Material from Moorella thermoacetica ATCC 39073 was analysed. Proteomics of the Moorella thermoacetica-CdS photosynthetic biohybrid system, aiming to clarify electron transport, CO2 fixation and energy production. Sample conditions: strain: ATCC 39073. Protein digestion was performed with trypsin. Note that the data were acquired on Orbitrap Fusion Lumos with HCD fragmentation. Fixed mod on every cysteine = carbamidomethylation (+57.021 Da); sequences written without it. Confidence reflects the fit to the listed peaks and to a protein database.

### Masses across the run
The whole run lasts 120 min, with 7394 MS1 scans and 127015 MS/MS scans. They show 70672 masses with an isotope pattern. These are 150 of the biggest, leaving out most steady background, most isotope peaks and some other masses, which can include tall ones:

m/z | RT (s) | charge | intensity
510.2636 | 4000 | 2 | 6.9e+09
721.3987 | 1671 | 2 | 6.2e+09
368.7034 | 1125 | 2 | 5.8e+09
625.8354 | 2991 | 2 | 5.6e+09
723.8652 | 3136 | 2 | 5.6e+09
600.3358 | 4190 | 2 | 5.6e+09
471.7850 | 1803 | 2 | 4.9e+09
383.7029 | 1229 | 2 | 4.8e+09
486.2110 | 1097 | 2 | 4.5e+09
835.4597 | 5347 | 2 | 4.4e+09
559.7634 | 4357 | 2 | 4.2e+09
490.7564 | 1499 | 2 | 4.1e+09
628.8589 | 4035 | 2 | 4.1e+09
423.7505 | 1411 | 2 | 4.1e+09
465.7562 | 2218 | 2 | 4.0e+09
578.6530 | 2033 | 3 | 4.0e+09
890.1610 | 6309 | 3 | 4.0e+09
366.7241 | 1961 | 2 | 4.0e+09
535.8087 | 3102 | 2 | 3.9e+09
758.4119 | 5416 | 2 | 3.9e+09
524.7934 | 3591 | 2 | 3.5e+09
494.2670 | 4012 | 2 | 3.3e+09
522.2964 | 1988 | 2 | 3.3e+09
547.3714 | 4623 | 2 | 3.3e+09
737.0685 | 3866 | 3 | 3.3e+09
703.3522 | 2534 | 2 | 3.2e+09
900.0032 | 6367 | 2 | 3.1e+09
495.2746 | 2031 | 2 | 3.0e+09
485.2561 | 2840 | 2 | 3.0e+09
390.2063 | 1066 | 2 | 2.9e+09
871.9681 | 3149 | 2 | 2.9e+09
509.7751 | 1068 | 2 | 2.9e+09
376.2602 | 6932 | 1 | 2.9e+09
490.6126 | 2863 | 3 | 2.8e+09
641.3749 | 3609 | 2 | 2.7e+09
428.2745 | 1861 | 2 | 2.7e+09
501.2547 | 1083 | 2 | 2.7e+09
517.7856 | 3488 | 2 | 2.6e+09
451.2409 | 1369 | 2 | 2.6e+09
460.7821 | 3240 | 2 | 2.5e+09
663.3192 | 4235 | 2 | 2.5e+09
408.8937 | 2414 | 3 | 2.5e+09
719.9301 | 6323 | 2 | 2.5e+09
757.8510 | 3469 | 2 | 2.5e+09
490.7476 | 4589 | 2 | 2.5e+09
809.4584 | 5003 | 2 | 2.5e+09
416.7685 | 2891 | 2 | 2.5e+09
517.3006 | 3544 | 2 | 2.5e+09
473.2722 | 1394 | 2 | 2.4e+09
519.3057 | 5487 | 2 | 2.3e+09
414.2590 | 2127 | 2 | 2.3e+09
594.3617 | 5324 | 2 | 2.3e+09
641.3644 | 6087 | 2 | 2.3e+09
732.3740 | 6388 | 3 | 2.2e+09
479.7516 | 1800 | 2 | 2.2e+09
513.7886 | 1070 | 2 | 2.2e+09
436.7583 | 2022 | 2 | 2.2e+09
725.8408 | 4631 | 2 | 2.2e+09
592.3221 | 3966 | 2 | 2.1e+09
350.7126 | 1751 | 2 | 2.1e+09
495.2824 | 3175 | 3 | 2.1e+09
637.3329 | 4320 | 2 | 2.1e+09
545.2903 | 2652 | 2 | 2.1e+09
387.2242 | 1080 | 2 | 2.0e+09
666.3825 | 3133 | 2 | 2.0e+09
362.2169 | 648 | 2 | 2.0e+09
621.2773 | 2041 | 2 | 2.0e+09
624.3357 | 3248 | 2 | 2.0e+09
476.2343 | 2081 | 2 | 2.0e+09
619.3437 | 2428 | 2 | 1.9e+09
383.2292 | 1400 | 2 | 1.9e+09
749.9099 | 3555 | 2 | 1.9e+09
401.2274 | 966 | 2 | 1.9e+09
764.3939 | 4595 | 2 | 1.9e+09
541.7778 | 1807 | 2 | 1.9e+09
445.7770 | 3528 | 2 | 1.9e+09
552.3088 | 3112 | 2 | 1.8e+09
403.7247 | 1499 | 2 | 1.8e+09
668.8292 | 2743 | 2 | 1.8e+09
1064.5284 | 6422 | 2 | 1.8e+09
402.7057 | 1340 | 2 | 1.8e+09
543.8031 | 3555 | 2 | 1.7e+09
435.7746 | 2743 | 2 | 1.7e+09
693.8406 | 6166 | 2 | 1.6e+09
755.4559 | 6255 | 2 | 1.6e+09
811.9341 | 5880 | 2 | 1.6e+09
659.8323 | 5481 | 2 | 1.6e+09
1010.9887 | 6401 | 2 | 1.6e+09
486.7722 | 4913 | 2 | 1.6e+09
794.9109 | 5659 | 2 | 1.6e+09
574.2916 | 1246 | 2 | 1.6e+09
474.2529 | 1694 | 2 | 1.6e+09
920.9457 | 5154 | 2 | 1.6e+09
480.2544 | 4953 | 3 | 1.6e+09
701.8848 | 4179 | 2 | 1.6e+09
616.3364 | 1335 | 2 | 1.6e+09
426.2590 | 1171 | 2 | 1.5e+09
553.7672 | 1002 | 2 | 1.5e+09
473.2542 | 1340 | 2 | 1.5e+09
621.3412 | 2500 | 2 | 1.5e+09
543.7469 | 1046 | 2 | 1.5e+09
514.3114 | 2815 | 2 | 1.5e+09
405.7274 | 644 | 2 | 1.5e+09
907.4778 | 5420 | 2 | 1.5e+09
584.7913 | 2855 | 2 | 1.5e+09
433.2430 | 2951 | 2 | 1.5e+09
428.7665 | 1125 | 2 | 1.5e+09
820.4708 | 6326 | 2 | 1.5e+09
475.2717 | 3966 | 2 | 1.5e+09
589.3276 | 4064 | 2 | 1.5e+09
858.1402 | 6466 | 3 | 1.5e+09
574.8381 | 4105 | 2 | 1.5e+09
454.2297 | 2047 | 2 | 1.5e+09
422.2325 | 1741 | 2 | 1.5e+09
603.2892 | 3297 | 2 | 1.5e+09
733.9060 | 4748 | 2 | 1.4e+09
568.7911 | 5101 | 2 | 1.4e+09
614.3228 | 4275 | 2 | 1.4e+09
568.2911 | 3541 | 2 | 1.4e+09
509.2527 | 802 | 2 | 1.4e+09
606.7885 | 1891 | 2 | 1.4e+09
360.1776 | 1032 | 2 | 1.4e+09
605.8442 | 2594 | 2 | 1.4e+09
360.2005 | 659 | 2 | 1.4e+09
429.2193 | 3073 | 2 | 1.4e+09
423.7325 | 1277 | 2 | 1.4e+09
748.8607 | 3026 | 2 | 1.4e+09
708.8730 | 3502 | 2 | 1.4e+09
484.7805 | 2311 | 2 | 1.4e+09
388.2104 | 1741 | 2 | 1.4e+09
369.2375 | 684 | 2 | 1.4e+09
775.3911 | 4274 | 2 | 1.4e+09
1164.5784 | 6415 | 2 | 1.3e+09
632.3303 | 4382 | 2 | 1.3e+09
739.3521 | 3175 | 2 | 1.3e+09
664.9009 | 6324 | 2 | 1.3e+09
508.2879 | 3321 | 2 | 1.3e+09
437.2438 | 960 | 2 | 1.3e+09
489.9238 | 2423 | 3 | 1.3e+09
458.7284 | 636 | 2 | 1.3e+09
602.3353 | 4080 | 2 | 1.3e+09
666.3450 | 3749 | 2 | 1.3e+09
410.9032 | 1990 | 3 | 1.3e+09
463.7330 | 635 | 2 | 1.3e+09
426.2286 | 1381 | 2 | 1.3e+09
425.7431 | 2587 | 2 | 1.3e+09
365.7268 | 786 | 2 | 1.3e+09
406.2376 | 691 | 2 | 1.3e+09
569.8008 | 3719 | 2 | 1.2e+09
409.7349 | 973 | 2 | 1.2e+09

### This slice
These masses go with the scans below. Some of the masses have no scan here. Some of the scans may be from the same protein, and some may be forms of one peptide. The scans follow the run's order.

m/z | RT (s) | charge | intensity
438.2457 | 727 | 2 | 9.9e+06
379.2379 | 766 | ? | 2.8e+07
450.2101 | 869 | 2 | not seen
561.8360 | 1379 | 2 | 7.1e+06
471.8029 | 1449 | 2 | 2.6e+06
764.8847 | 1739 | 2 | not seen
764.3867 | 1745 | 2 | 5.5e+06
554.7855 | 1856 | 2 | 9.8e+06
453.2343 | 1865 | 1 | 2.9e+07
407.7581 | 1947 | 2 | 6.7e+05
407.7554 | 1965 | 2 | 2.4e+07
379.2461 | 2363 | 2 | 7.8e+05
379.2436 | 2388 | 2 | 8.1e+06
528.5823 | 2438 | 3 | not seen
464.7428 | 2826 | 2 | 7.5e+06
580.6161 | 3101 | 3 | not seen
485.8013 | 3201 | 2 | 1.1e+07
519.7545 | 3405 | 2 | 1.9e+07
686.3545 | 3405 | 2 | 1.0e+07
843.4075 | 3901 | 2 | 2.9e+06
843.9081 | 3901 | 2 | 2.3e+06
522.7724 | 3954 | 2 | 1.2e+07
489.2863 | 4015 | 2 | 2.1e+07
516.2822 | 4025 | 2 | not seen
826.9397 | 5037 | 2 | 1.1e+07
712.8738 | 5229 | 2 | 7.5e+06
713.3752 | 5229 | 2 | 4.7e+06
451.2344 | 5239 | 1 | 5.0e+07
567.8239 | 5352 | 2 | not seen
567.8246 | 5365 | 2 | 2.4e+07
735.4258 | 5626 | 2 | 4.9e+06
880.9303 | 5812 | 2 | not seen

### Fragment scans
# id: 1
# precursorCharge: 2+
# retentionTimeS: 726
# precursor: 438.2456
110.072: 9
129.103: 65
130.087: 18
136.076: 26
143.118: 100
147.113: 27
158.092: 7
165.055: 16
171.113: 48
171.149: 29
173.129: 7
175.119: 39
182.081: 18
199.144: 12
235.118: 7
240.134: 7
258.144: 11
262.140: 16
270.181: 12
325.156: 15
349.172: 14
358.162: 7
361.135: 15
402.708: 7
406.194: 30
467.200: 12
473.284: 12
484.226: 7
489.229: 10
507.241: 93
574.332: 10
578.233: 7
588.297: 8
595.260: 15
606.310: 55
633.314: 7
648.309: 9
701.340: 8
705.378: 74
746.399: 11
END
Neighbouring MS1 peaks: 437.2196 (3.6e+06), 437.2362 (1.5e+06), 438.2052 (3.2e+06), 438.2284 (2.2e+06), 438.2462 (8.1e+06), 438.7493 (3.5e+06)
Shortlist:
* AVVVTGSDK, 99%
From: Ig-like, group 2 (Moth_1459, Q2RIH0)
Peak assignments:
y1-H2O 129.103
y1-NH3 130.087
a2 143.118
y1 147.113
b2 171.113
int(VV-CO) 171.149
int(VV) 199.144
int(VTG-H2O) 240.134
int(VTG) 258.144
y2 262.140
b3 270.181
y3 349.172
int(TGSD) 361.135
y4 406.194
y5-H2O 489.229
y5 507.241
y6-H2O 588.297
y6 606.310
y7 705.378

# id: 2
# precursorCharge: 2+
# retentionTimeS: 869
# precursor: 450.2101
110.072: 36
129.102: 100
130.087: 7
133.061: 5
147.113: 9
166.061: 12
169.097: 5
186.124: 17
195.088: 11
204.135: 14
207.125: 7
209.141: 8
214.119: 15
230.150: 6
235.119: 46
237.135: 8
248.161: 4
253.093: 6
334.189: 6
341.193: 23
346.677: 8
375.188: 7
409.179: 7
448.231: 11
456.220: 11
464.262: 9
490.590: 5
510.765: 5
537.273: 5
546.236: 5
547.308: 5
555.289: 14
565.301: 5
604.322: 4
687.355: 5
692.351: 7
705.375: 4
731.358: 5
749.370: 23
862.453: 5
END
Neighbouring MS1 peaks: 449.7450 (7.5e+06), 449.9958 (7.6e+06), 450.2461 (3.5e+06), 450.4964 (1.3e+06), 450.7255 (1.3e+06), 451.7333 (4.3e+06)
Shortlist:
* SDGSFGTTK, 65%
From: Ig-like, group 2 (Moth_1459, Q2RIH0), if the peptide is right
Peak assignments:
y1-H2O 129.102
y1-NH3 130.087
y1 147.113
y2-H2O 230.150
y2 248.161

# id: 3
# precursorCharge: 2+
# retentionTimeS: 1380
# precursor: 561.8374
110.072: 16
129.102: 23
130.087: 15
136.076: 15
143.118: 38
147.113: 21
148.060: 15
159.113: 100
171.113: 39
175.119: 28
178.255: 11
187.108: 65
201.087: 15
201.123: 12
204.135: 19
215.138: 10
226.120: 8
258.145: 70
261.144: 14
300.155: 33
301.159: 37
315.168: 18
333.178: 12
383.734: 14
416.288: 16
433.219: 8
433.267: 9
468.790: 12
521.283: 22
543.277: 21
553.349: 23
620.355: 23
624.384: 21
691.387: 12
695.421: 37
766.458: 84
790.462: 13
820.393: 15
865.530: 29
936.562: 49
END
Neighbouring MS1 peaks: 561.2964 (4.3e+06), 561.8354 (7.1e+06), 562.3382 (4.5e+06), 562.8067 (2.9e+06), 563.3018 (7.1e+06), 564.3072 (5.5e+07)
Shortlist:
* SVAVAAAHGLVK, 99%
From: Ig-like, group 2 (Moth_1459, Q2RIH0)
Peak assignments:
immonium H 110.072
y1-H2O 129.102
y1-NH3 130.087
int(VA-CO) 143.118
y1 147.113
a2 159.113
int(VA) 171.113
b2 187.108
b3 258.145
y8(2+) 383.734
y4 416.288
y9(2+) 433.267
y10(2+) 468.790
y5 553.349
y6 624.384
y7 695.421
y8 766.458
y9 865.530
y10 936.562

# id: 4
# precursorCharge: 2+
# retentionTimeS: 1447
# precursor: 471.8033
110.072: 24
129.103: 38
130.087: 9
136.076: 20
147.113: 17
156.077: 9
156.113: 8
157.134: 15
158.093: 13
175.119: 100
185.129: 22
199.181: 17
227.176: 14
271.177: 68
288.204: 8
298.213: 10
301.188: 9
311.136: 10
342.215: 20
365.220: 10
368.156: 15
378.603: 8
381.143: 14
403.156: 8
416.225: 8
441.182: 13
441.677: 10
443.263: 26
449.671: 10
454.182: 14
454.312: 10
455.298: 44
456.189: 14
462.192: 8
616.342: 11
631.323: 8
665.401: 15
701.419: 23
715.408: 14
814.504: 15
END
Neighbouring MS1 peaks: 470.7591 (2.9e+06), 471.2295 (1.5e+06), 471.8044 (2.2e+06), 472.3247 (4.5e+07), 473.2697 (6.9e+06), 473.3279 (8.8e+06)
Shortlist:
* KLAAILADK, 90%
From: Ig-like, group 2 (Moth_1459, Q2RIH0)
Peak assignments:
y1-H2O 129.103
y1-NH3 130.087
y1 147.113
y7 701.419
y8 814.504

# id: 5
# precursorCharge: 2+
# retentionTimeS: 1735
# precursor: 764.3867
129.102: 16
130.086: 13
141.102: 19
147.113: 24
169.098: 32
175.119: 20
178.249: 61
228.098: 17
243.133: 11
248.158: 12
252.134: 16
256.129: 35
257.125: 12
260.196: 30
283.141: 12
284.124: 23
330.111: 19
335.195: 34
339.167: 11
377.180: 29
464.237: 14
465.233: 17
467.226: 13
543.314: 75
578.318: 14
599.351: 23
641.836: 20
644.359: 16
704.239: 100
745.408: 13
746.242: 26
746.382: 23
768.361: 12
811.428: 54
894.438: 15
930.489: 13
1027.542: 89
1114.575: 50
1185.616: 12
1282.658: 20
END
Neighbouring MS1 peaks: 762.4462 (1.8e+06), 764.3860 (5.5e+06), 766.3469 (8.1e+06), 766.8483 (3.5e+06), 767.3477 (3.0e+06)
Shortlist:
* GSTPASPANTTPADLK, 99%
From: Ig-like, group 2 (Moth_1459, Q2RIH0)
Peak assignments:
y1-H2O 129.102
y1-NH3 130.086
y1 147.113
b3-H2O 228.098
int(PAS) 256.129
y2 260.196
int(PAN) 283.141
int(PAD) 284.124
y5 543.314
y13(2+) 641.836
y6 644.359
y7 745.408
y9 930.489
y10 1027.542
y11 1114.575
y12 1185.616
y13 1282.658

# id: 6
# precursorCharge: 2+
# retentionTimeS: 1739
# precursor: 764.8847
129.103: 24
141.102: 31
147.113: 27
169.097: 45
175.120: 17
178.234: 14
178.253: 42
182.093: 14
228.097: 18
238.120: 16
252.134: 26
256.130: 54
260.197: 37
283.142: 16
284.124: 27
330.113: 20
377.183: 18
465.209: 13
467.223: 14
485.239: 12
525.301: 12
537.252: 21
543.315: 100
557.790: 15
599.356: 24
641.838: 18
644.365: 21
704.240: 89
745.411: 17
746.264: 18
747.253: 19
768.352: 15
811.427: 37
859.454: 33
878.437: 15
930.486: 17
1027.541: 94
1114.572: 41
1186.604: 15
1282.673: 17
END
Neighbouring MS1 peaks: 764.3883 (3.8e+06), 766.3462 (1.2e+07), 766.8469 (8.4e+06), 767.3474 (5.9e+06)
Shortlist:
* GSTPASPANTTPADLK isolated at M+1, 99%
From: Ig-like, group 2 (Moth_1459, Q2RIH0)
Peak assignments:
y1-H2O 129.103
int(PA-CO) 141.102
y1 147.113
int(PA) 169.097
b3-H2O 228.097
int(PAS-H2O) 238.120
int(PAS) 256.130
y2 260.197
int(PAN) 283.142
int(PAD) 284.124
int(PANTT) 485.239
y5-H2O 525.301
y5 543.315
y11(2+) 557.790
y13(2+) 641.838
y6 644.365
y7 745.411
y8 859.454
y9 930.486
y10 1027.541
y11 1114.572
y13 1282.673

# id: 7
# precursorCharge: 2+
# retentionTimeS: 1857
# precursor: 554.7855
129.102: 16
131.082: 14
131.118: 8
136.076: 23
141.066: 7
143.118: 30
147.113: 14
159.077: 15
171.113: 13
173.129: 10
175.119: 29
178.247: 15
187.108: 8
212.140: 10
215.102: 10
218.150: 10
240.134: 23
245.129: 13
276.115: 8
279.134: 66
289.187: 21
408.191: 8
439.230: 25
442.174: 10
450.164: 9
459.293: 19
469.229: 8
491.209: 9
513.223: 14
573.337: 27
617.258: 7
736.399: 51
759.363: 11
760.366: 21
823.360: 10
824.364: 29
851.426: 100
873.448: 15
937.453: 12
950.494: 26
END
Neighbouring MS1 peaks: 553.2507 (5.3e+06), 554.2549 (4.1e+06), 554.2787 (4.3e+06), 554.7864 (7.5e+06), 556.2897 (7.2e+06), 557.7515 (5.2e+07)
Shortlist:
* GTVDYNGLAAK, 99%
From: Ig-like, group 2 (Moth_1459, Q2RIH0)
Peak assignments:
y1-H2O 129.102
a2 131.082
immonium Y 136.076
b2-H2O 141.066
int(GL-CO) 143.118
y1 147.113
b2 159.077
int(GL) 171.113
int(VD-CO) 187.108
int(VD) 215.102
y2 218.150
b3-H2O 240.134
y3 289.187
int(DYNG) 450.164
y5 459.293
y6 573.337
y7 736.399
y8 851.426
y9 950.494

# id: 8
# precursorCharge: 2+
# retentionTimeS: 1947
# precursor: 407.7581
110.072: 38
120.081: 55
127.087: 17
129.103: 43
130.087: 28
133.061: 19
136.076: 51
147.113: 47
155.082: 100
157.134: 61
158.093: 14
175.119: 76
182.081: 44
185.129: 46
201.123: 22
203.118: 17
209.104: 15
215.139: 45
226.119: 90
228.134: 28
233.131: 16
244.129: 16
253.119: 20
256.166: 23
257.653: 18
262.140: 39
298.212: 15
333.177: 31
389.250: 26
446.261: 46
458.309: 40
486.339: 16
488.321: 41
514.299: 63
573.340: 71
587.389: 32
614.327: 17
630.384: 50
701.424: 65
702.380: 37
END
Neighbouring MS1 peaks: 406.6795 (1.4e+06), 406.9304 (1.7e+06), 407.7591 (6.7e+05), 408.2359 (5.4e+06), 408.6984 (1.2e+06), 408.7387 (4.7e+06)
Shortlist:
* LAAILADK, 90%
From: Ig-like, group 2 (Moth_1459, Q2RIH0)
Peak assignments:
y1-H2O 129.103
y1-NH3 130.087
y1 147.113
a2 157.134
b2 185.129
y2-H2O 244.129
b3 256.166
y2 262.140
int(AIL) 298.212
y3 333.177
y4 446.261
y6 630.384
y7 701.424

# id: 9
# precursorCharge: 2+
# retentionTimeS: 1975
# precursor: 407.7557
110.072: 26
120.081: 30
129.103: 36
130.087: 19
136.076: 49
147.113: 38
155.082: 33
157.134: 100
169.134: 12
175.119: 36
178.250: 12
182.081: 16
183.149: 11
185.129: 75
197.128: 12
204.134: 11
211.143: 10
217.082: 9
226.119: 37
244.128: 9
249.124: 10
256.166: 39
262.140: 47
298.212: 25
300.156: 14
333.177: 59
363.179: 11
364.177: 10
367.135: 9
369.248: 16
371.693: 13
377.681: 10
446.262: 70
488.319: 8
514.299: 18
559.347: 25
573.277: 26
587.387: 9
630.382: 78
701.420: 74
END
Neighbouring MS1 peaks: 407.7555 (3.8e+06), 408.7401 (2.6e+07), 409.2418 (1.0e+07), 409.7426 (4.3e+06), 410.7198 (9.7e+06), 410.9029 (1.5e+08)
Same precursor as scan 8 and at about the same time. Shared peaks include that scan's b2, b3, y1, y2, y3, y4, y6 and y7.
Shortlist:
* LAAILADK, 99%
From: Ig-like, group 2 (Moth_1459, Q2RIH0)
Peak assignments:
y1-H2O 129.103
y1-NH3 130.087
y1 147.113
a2 157.134
b2 185.129
y2-H2O 244.128
b3 256.166
y2 262.140
int(AIL) 298.212
int(LAD) 300.156
y3 333.177
b4 369.248
y4 446.262
y5 559.347
y6 630.382
y7 701.420

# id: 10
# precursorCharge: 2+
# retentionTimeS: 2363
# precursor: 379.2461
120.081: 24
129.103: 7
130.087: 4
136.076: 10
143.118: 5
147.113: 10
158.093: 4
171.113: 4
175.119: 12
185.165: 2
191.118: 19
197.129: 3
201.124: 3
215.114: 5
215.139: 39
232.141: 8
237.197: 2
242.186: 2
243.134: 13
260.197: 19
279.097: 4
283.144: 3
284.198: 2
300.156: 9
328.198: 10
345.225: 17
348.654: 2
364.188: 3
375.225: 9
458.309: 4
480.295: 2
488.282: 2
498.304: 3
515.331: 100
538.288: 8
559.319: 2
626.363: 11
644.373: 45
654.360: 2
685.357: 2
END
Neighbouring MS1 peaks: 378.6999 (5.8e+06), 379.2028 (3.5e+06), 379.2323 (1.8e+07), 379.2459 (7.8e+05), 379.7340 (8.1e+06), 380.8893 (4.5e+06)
Shortlist:
* AEILALK, 35%
From: Ig-like, group 2 (Moth_1459, Q2RIH0), if the peptide is right
Peak assignments:
y1-H2O 129.103
y1-NH3 130.087
y1 147.113
y2-H2O 242.186
y2 260.197
Likely also present: LEGILGR (2+, m/z 379.23): y1 175.119, y2 232.141, b2 243.134, b3 300.156, y3 345.225, y4 458.309, y5 515.331, y6 644.373

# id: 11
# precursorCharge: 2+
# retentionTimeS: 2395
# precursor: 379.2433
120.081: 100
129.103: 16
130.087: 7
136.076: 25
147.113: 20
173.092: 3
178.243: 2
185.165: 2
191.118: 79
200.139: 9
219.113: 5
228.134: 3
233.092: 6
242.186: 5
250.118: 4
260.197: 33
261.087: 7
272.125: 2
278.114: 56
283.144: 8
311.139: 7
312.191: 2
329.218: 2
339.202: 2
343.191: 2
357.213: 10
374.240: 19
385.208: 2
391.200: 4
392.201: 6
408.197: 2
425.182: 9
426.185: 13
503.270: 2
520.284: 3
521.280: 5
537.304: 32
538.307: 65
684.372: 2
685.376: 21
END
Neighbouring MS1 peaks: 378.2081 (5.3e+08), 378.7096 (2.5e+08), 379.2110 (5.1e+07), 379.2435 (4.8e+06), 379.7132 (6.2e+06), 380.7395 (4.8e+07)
Shortlist:
* AEILALK, 15%
* VVVEALK, 10%
From: Ig-like, group 2 (Moth_1459, Q2RIH0), if the peptide is right
Peak assignments (first sequence):
y1-H2O 129.103
y1-NH3 130.087
y1 147.113
a2 173.092
y2-H2O 242.186
y2 260.197

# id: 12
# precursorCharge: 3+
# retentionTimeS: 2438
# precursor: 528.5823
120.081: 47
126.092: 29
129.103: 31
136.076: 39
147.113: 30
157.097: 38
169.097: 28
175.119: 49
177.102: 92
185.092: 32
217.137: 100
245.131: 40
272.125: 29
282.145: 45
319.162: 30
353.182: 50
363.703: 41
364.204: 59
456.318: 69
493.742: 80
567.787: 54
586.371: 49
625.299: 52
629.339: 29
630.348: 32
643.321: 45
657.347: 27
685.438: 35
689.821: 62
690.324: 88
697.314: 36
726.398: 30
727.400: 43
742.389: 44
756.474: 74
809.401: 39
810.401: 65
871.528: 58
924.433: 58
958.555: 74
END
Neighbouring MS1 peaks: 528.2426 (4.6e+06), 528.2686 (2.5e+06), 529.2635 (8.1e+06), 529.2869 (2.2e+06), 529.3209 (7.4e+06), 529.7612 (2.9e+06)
Shortlist:
* GFEDGTFRPGDAASR isolated at M+1, 85%
From: Ig-like, group 2 (Moth_1459, Q2RIH0)
Peak assignments:
immonium F 120.081
y1 175.119
a2 177.102
y11(2+) 567.787
y12(2+) 625.299
y13(2+) 689.821
y13(2+) M+1 690.324

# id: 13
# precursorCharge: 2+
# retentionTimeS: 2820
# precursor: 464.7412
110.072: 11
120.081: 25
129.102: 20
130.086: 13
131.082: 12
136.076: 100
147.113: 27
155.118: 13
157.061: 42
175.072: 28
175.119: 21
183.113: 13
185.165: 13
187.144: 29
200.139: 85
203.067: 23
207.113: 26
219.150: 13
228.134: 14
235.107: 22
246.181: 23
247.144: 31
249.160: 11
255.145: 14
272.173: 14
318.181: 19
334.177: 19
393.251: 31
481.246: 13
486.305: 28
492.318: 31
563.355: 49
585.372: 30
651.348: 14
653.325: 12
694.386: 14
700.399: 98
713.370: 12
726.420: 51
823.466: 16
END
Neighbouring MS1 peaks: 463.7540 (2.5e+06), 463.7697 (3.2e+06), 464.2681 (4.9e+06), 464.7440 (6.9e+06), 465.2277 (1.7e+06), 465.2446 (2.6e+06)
Shortlist:
* SDYAVFVK, 99%
From: Ig-like, group 2 (Moth_1459, Q2RIH0)
Peak assignments:
immonium F 120.081
y1-H2O 129.102
y1-NH3 130.086
immonium Y 136.076
y1 147.113
a2 175.072
b2 203.067
y2 246.181
int(AVF) 318.181
int(YAV) 334.177
y3 393.251
int(YAVF) 481.246
y4 492.318
y5 563.355
y6 726.420

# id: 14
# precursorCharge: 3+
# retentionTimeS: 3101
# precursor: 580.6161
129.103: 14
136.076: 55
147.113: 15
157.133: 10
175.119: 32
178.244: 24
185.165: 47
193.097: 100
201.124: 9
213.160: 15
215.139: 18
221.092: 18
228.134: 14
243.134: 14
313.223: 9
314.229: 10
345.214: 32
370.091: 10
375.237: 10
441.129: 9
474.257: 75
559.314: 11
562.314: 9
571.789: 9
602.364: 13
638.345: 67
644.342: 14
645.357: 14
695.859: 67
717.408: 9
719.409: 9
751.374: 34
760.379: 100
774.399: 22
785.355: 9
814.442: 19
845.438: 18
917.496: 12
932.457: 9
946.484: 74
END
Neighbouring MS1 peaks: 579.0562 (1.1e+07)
Shortlist:
* GYEDGTFRPDNVITR, 99%
From: Ig-like, group 2 (Moth_1459, Q2RIH0)
Peak assignments:
immonium Y 136.076
y1 175.119
a2 193.097
int(IT) 215.139
b2 221.092
y9(2+) 559.314
y5 602.364
y11(2+) 638.345
y12(2+) 695.859
y13-H2O(2+) 751.374
y13(2+) 760.379
y7 814.442
Likely also present: VITAEEVIER (2+, m/z 579.82): b2 213.160, y5 645.357, y6 774.399, y7 845.438, y8 946.484

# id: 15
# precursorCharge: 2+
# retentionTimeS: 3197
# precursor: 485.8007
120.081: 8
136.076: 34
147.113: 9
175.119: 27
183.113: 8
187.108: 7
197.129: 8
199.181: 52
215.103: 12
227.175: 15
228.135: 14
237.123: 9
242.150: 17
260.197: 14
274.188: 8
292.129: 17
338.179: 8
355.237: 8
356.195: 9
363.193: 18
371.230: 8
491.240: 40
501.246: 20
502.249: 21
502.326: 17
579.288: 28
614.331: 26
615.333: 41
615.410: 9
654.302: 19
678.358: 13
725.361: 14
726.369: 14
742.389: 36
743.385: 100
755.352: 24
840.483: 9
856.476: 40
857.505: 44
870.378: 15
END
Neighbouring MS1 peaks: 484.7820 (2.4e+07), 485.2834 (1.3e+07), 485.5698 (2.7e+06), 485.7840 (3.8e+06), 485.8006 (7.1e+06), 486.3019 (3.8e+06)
Shortlist:
* INQLLELK, 99%
From: Ig-like, group 2 (Moth_1459, Q2RIH0)
Peak assignments:
y1 147.113
b2 228.135
y2 260.197
b3-H2O 338.179
b3 356.195
y3-H2O 371.230
y4 502.326
y5 615.410
y7-NH3 840.483
y7 857.505
Likely also present: ILQIYYR (2+, m/z 484.78): y1 175.119, b2 227.175, b3 355.237, y3 501.246, y4 614.331, y5 742.389

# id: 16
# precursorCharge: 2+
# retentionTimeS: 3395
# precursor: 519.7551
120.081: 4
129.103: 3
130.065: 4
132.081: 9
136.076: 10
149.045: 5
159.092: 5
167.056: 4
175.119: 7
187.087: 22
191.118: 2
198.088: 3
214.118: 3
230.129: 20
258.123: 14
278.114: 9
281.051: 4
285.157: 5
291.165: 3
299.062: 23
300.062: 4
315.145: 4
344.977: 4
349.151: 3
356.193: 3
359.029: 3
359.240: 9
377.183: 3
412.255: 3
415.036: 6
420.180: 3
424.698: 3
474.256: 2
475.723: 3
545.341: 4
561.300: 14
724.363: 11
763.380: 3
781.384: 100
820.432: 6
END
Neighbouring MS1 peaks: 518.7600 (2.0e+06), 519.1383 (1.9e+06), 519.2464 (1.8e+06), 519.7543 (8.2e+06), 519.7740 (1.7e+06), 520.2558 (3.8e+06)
Shortlist:
* AWGYSDLAR, 99%
From: Ig-like, group 2 (Moth_1459, Q2RIH0)
Peak assignments:
immonium Y 136.076
immonium W 159.092
y1 175.119
a2 230.129
b2 258.123
b3 315.145
y3 359.240
y8-NH3(2+) 475.723
y5 561.300
y6 724.363
y7-H2O 763.380
y7 781.384

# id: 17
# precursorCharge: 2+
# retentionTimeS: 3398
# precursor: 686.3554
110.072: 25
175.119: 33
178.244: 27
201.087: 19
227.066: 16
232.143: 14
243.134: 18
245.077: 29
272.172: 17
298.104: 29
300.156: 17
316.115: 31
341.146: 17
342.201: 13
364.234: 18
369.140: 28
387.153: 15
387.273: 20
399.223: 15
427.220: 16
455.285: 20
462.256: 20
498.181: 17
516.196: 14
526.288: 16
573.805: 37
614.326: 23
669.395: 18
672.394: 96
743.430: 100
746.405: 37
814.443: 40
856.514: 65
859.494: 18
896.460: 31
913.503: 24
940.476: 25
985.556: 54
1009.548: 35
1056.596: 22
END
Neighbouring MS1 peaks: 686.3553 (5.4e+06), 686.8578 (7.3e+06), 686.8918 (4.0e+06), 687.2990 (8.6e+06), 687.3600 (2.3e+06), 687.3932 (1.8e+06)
Shortlist:
* EDAAEIAPLSEVK, 99%
From: Ig-like, group 2 (Moth_1459, Q2RIH0)
Peak assignments:
int(AE) 201.087
b2-H2O 227.066
int(EI) 243.134
b2 245.077
b3-H2O 298.104
b3 316.115
b4-H2O 369.140
b4 387.153
int(PLSE) 427.220
y4 462.256
b5-H2O 498.181
b5 516.196
int(PLSEV) 526.288
y6 672.394
y7 743.430
y8 856.514
y9 985.556
y10 1056.596

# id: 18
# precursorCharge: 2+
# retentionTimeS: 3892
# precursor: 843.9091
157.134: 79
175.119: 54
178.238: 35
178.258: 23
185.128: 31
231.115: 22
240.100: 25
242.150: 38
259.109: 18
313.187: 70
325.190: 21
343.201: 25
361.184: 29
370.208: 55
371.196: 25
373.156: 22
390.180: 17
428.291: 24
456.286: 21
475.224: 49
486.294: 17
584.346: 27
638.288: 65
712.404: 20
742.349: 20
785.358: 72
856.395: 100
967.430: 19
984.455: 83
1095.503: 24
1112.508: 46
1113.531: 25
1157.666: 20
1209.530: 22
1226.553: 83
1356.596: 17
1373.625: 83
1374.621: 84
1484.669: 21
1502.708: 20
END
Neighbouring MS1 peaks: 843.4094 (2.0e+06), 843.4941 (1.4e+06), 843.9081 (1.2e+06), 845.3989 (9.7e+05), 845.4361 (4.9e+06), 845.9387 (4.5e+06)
Shortlist:
* AIQFNQQAFYNGER isolated at M+1, 99%
From: Ig-like, group 2 (Moth_1459, Q2RIH0)
Peak assignments:
a2 157.134
y1 175.119
b2 185.128
int(IQ) 242.150
b3 313.187
y3 361.184
int(QFN) 390.180
y4 475.224
y5 638.288
y12-H2O(2+) 742.349
y6 785.358
y7 856.395
y8-NH3 967.430
y8 984.455
y9 1112.508
y10-NH3 1209.530
y10 1226.553
y11-NH3 1356.596
y11 1373.625
y11 M+1 1374.621
y12-NH3 1484.669

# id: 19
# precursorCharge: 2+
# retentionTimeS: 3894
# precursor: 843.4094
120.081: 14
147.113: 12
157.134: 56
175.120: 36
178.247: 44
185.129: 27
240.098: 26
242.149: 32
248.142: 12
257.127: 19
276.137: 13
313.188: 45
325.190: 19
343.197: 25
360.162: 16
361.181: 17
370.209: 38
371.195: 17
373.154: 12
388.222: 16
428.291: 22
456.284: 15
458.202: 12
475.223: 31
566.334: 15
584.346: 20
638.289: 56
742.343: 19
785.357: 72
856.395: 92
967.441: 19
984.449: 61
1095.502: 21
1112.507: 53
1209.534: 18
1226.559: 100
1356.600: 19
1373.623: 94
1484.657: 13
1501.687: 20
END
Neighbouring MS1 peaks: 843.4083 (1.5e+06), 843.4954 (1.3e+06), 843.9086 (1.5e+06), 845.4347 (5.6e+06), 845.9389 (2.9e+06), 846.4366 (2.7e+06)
Shortlist:
* AIQFNQQAFYNGER, 99%
From: Ig-like, group 2 (Moth_1459, Q2RIH0)
Peak assignments:
immonium F 120.081
a2 157.134
y1 175.120
b2 185.129
int(IQ) 242.149
int(QF-CO) 248.142
int(QQ) 257.127
int(QF) 276.137
b3 313.188
y3 361.181
y4-NH3 458.202
y4 475.223
y5 638.289
y12-H2O(2+) 742.343
y6 785.357
y7 856.395
y8-NH3 967.441
y8 984.449
y9-NH3 1095.502
y9 1112.507
y10-NH3 1209.534
y10 1226.559
y11-NH3 1356.600
y11 1373.623
y12-NH3 1484.657
y12 1501.687

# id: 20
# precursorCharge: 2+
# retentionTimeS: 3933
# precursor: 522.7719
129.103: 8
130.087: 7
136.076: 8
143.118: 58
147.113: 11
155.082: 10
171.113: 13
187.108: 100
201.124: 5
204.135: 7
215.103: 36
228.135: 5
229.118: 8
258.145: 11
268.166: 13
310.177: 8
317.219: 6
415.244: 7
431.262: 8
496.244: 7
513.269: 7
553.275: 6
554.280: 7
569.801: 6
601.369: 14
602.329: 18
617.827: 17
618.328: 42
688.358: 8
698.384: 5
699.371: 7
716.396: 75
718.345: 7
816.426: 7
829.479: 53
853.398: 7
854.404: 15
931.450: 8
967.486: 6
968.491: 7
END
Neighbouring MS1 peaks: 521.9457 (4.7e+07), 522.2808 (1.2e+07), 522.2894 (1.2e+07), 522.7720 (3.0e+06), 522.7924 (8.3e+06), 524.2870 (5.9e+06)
Shortlist:
* LDVDPATWK, 90%
From: Ig-like, group 2 (Moth_1459, Q2RIH0)
Peak assignments:
y1-H2O 129.103
y1-NH3 130.087
y1 147.113
a2 201.124
b2 229.118
b3-H2O 310.177
y5 602.329
y7 816.426
y8 931.450
Likely also present: DVLDGLNLGK (2+, m/z 522.29): y2 204.135, b2 215.103, y3 317.219, y4 431.262, y6 601.369, y7 716.396, y8 829.479

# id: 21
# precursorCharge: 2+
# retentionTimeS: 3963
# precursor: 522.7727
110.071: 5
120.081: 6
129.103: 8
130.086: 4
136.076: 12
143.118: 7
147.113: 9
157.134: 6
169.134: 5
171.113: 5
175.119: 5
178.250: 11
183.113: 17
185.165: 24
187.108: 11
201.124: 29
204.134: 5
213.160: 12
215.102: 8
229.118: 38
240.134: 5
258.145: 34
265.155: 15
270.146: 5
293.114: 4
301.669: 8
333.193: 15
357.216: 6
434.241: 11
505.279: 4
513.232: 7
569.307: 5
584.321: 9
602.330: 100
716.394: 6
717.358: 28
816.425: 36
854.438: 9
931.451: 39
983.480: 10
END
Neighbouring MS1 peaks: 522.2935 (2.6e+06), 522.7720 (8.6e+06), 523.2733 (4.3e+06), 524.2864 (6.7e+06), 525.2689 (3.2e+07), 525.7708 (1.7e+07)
Same precursor as scan 20 and at about the same time. The peaks in common include scan 20's b2, y1, y5, y7 and y8.
Shortlist:
* LDVDPATWK, 99%
From: Ig-like, group 2 (Moth_1459, Q2RIH0)
Peak assignments:
y1-H2O 129.103
y1-NH3 130.086
y1 147.113
int(DV-CO) 187.108
a2 201.124
int(DV) 215.102
b2 229.118
int(PAT) 270.146
y5(2+) 301.669
y2 333.193
y3 434.241
y4 505.279
y5-H2O 584.321
y5 602.330
y6 717.358
y7 816.425
y8 931.451

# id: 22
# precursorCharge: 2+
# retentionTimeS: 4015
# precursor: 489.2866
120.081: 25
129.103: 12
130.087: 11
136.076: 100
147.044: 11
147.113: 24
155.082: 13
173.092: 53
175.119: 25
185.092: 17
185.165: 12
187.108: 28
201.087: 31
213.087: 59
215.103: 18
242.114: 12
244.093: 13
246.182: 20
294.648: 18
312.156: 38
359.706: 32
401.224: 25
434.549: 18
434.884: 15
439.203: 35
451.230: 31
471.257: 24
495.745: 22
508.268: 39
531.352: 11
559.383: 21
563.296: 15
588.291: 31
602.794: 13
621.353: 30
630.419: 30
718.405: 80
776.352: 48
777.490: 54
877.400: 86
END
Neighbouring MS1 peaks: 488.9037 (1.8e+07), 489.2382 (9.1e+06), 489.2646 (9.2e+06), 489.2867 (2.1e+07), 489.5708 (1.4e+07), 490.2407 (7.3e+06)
Shortlist:
* AEFASLLVK, 99%
From: Ig-like, group 2 (Moth_1459, Q2RIH0)
Peak assignments:
immonium F 120.081
y1-H2O 129.103
y1-NH3 130.087
y1 147.113
a2 173.092
b2 201.087
y2 246.182
y5 559.383
y6 630.419
y7 777.490
Likely also present: YPDVITGMHFER (3+, m/z 488.90): y1 175.119, y3 451.230, y4 588.291, y6 776.352, y7 877.400

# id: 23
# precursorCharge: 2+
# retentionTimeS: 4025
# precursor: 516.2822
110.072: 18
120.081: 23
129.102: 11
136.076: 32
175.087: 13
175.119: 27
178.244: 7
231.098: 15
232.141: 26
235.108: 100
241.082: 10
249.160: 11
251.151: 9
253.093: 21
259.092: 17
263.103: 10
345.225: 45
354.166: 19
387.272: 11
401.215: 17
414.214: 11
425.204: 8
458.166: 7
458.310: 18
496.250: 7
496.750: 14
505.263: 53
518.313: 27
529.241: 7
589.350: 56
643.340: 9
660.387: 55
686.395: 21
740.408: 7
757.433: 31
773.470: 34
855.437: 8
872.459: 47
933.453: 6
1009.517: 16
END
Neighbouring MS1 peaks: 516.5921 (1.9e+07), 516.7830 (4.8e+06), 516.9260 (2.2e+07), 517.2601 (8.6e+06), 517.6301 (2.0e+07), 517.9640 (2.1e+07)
Shortlist:
* EELAAMLVR, 99%
From: Ig-like, group 2 (Moth_1459, Q2RIH0)
Peak assignments:
y1 175.119
a2 231.098
b2-H2O 241.082
b2 259.092
b3-H2O 354.166
y3 387.272
b4-H2O 425.204
y4 518.313
y5 589.350
y6 660.387
y7 773.470
Likely also present: DFYIHDAGGNLIGR (3+, m/z 516.59): y2 232.141, b2 263.103, y3 345.225, y4 458.310, y7 686.395, y8 757.433, y9 872.459, y10 1009.517

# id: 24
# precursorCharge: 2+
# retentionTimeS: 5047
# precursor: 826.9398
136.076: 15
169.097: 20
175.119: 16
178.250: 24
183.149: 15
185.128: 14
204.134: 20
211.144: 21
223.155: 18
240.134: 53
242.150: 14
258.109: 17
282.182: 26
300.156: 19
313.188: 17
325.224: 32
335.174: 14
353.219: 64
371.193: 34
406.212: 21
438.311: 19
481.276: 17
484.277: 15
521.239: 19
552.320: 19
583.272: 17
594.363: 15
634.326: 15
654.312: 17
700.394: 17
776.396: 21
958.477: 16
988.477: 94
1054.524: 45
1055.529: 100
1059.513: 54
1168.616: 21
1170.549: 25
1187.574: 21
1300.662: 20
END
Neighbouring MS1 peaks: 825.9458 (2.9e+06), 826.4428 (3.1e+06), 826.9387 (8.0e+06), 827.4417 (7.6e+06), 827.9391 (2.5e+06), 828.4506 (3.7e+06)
Shortlist:
* LPAALQAPDAALDAMGK, 99%
From: Ig-like, group 2 (Moth_1459, Q2RIH0)
Peak assignments:
int(PA) 169.097
a2 183.149
int(AL) 185.128
y2 204.134
b2 211.144
int(PAA) 240.134
int(LQ) 242.150
int(DAA) 258.109
b3 282.182
int(ALD) 300.156
int(ALQ) 313.188
a4 325.224
y3 335.174
b4 353.219
int(DAAL) 371.193
y4 406.212
int(PAALQ) 481.276
y5 521.239
int(PDAALD) 583.272
b6 594.363
y6 634.326
y8 776.396
y10 988.477
y11 1059.513
y12-NH3 1170.549
y12 1187.574
y13 1300.662

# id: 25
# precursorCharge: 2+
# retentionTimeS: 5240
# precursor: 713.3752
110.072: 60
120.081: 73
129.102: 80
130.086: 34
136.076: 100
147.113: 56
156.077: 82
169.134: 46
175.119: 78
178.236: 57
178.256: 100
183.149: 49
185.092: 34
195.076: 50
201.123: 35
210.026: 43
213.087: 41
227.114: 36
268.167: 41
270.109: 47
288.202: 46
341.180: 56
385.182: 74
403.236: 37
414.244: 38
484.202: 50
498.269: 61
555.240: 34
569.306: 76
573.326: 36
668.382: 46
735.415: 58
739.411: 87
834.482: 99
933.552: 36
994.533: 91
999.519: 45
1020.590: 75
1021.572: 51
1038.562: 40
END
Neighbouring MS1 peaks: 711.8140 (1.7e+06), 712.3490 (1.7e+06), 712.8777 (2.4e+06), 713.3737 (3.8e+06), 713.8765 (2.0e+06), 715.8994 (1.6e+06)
Shortlist:
* AGEFSVVNVIYAR isolated at M+1, 80%
From: Ig-like, group 2 (Moth_1459, Q2RIH0), if the peptide is right
Peak assignments:
immonium F 120.081
immonium Y 136.076
y1 175.119
y6 735.415
y7 834.482
y8 933.552
b10-NH3 999.519
y9 1020.590

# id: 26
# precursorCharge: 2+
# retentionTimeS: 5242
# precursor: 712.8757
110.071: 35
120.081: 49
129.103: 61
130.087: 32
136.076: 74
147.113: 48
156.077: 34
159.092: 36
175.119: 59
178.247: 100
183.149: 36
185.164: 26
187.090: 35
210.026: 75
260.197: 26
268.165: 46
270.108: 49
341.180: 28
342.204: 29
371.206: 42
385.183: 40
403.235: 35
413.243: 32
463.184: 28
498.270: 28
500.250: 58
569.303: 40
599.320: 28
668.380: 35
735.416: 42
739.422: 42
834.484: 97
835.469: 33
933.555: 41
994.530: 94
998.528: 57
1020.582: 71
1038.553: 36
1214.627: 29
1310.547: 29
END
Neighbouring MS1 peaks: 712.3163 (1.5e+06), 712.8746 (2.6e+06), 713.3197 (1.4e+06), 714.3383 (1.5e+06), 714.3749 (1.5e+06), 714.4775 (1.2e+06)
Shortlist:
* AGEFSVVNVIYAR, 90%
From: Ig-like, group 2 (Moth_1459, Q2RIH0)
Peak assignments:
immonium F 120.081
immonium Y 136.076
y1 175.119
y6 735.416
y7 834.484
y8 933.555
b10-H2O 998.528
y9 1020.582

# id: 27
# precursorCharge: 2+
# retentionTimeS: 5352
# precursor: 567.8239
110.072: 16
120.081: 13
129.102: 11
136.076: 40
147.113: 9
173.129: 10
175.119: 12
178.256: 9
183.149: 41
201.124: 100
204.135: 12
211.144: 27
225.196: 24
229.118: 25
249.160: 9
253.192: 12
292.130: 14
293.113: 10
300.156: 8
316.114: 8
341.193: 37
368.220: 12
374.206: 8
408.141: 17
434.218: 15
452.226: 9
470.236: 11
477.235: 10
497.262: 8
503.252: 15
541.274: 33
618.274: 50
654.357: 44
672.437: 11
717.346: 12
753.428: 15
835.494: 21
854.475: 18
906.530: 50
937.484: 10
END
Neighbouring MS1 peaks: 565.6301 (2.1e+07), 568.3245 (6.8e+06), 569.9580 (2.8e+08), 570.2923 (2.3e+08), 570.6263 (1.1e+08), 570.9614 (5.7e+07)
Shortlist:
* DIAYELLAVK, 90%
From: Ig-like, group 2 (Moth_1459, Q2RIH0)
Peak assignments:
y1-H2O 129.102
immonium Y 136.076
y1 147.113
a2 201.124
b2 229.118
b3 300.156
int(IAYE) 477.235
y6 672.437
y7 835.494
y8 906.530

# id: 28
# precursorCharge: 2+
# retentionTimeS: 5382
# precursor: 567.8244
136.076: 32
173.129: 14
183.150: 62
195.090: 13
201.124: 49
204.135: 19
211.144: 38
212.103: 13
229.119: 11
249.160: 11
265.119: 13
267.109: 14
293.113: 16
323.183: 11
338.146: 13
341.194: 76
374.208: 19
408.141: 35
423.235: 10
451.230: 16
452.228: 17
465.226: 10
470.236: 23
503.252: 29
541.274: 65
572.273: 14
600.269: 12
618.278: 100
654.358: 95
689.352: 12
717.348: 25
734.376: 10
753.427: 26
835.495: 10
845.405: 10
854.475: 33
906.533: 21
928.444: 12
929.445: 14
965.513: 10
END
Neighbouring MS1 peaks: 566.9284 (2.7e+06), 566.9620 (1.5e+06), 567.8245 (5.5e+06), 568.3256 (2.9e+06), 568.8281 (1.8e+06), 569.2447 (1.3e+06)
Same precursor as scan 27 and at about the same time. Recurring here: that scan's b2, y7 and y8.
Shortlist:
* DIAYELLAVK, 60%
From: Ig-like, group 2 (Moth_1459, Q2RIH0), if the peptide is right
Peak assignments:
immonium Y 136.076
a2 201.124
b2 229.119
y7 835.495
y8 906.533

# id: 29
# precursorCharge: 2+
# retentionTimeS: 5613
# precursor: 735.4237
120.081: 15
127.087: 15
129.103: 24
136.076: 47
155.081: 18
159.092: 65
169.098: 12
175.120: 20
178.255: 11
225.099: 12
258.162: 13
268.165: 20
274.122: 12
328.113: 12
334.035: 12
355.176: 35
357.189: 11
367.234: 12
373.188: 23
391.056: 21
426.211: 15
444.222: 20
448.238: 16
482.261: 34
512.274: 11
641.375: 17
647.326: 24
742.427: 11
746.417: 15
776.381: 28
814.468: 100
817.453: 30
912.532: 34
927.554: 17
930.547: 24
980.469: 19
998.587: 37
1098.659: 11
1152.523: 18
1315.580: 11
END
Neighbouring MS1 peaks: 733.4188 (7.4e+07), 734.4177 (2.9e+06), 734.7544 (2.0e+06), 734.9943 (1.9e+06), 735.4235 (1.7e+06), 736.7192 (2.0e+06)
Shortlist:
* VSWVAIPAVVDVSK, 90%
From: Ig-like, group 2 (Moth_1459, Q2RIH0)
Peak assignments:
y1-H2O 129.103
immonium W 159.092
b2-H2O 169.098
int(PAV) 268.165
b3-H2O 355.176
int(PAVV) 367.234
b3 373.188
int(SWVA) 444.222
y4 448.238
int(PAVVD) 482.261
y8 814.468
y9 927.554
y10 998.587

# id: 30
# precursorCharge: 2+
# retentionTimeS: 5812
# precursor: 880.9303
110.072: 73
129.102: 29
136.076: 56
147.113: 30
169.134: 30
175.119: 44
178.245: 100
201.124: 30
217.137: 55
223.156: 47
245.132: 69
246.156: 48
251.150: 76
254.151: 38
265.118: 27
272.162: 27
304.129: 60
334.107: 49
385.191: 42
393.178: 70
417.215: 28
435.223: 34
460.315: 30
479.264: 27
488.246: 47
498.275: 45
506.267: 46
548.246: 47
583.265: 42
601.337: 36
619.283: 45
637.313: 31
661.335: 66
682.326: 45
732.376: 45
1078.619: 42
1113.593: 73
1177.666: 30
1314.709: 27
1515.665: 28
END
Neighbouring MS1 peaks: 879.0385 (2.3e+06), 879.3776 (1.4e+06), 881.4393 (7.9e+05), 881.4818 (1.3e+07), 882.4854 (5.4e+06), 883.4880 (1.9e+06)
Shortlist:
* SMDLNSPGPTWDSLLK, 85%
From: Ig-like, group 2 (Moth_1459, Q2RIH0)
Peak assignments:
y1-H2O 129.102
y1 147.113
b3 334.107
y4 460.315
y10 1113.593

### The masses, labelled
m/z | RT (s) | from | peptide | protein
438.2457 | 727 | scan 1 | AVVVTGSDK | Ig-like, group 2 (Q2RIH0)
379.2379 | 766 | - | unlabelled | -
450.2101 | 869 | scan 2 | SDGSFGTTK (uncertain) | Ig-like, group 2 (Q2RIH0), if the peptide is right
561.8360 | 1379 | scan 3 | SVAVAAAHGLVK | Ig-like, group 2 (Q2RIH0)
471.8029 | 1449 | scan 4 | KLAAILADK | Ig-like, group 2 (Q2RIH0)
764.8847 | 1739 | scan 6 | GSTPASPANTTPADLK isolated at M+1 | Ig-like, group 2 (Q2RIH0)
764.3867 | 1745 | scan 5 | GSTPASPANTTPADLK | Ig-like, group 2 (Q2RIH0)
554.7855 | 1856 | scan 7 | GTVDYNGLAAK | Ig-like, group 2 (Q2RIH0)
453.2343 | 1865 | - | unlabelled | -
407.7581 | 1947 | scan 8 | LAAILADK | Ig-like, group 2 (Q2RIH0)
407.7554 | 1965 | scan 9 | LAAILADK | Ig-like, group 2 (Q2RIH0)
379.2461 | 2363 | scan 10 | AEILALK (only a guess) | Ig-like, group 2 (Q2RIH0), if the peptide is right
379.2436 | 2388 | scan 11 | AEILALK (only a guess) | Ig-like, group 2 (Q2RIH0), if the peptide is right
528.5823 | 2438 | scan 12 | GFEDGTFRPGDAASR isolated at M+1 | Ig-like, group 2 (Q2RIH0)
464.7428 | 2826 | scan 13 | SDYAVFVK | Ig-like, group 2 (Q2RIH0)
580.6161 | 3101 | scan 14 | GYEDGTFRPDNVITR | Ig-like, group 2 (Q2RIH0)
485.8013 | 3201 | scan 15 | INQLLELK | Ig-like, group 2 (Q2RIH0)
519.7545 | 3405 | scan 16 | AWGYSDLAR | Ig-like, group 2 (Q2RIH0)
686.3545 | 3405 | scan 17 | EDAAEIAPLSEVK | Ig-like, group 2 (Q2RIH0)
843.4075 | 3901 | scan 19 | AIQFNQQAFYNGER | Ig-like, group 2 (Q2RIH0)
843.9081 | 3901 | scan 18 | AIQFNQQAFYNGER isolated at M+1 | Ig-like, group 2 (Q2RIH0)
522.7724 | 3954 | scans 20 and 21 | LDVDPATWK | Ig-like, group 2 (Q2RIH0)
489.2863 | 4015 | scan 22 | AEFASLLVK | Ig-like, group 2 (Q2RIH0)
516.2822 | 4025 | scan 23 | EELAAMLVR | Ig-like, group 2 (Q2RIH0)
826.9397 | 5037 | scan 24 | LPAALQAPDAALDAMGK | Ig-like, group 2 (Q2RIH0)
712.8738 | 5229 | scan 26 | AGEFSVVNVIYAR | Ig-like, group 2 (Q2RIH0)
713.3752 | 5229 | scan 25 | AGEFSVVNVIYAR isolated at M+1 (uncertain) | Ig-like, group 2 (Q2RIH0), if the peptide is right
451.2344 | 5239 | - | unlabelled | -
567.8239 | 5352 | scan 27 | DIAYELLAVK | Ig-like, group 2 (Q2RIH0)
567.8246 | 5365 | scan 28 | DIAYELLAVK (uncertain) | Ig-like, group 2 (Q2RIH0), if the peptide is right
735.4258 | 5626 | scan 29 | VSWVAIPAVVDVSK | Ig-like, group 2 (Q2RIH0)
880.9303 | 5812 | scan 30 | SMDLNSPGPTWDSLLK | Ig-like, group 2 (Q2RIH0)

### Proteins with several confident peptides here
- Scans 1, 3, 4, 5, 6, 7, 8, 9, 12, 13, 14, 15, 16, 17, 18, 19, 20, 21, 22, 23, 24, 26, 27, 29 and 30: 21 peptides of Ig-like, group 2 (Moth_1459, Q2RIH0). These scans cover residues 36-60, 110-137, 160-172, 269-277, 514-545, 551-588, 590-598, 719-732, 743-750, 797-805, 843-866 and 892-918 of its 932 residues. Scans 2, 10, 11, 25 and 28 may belong here too.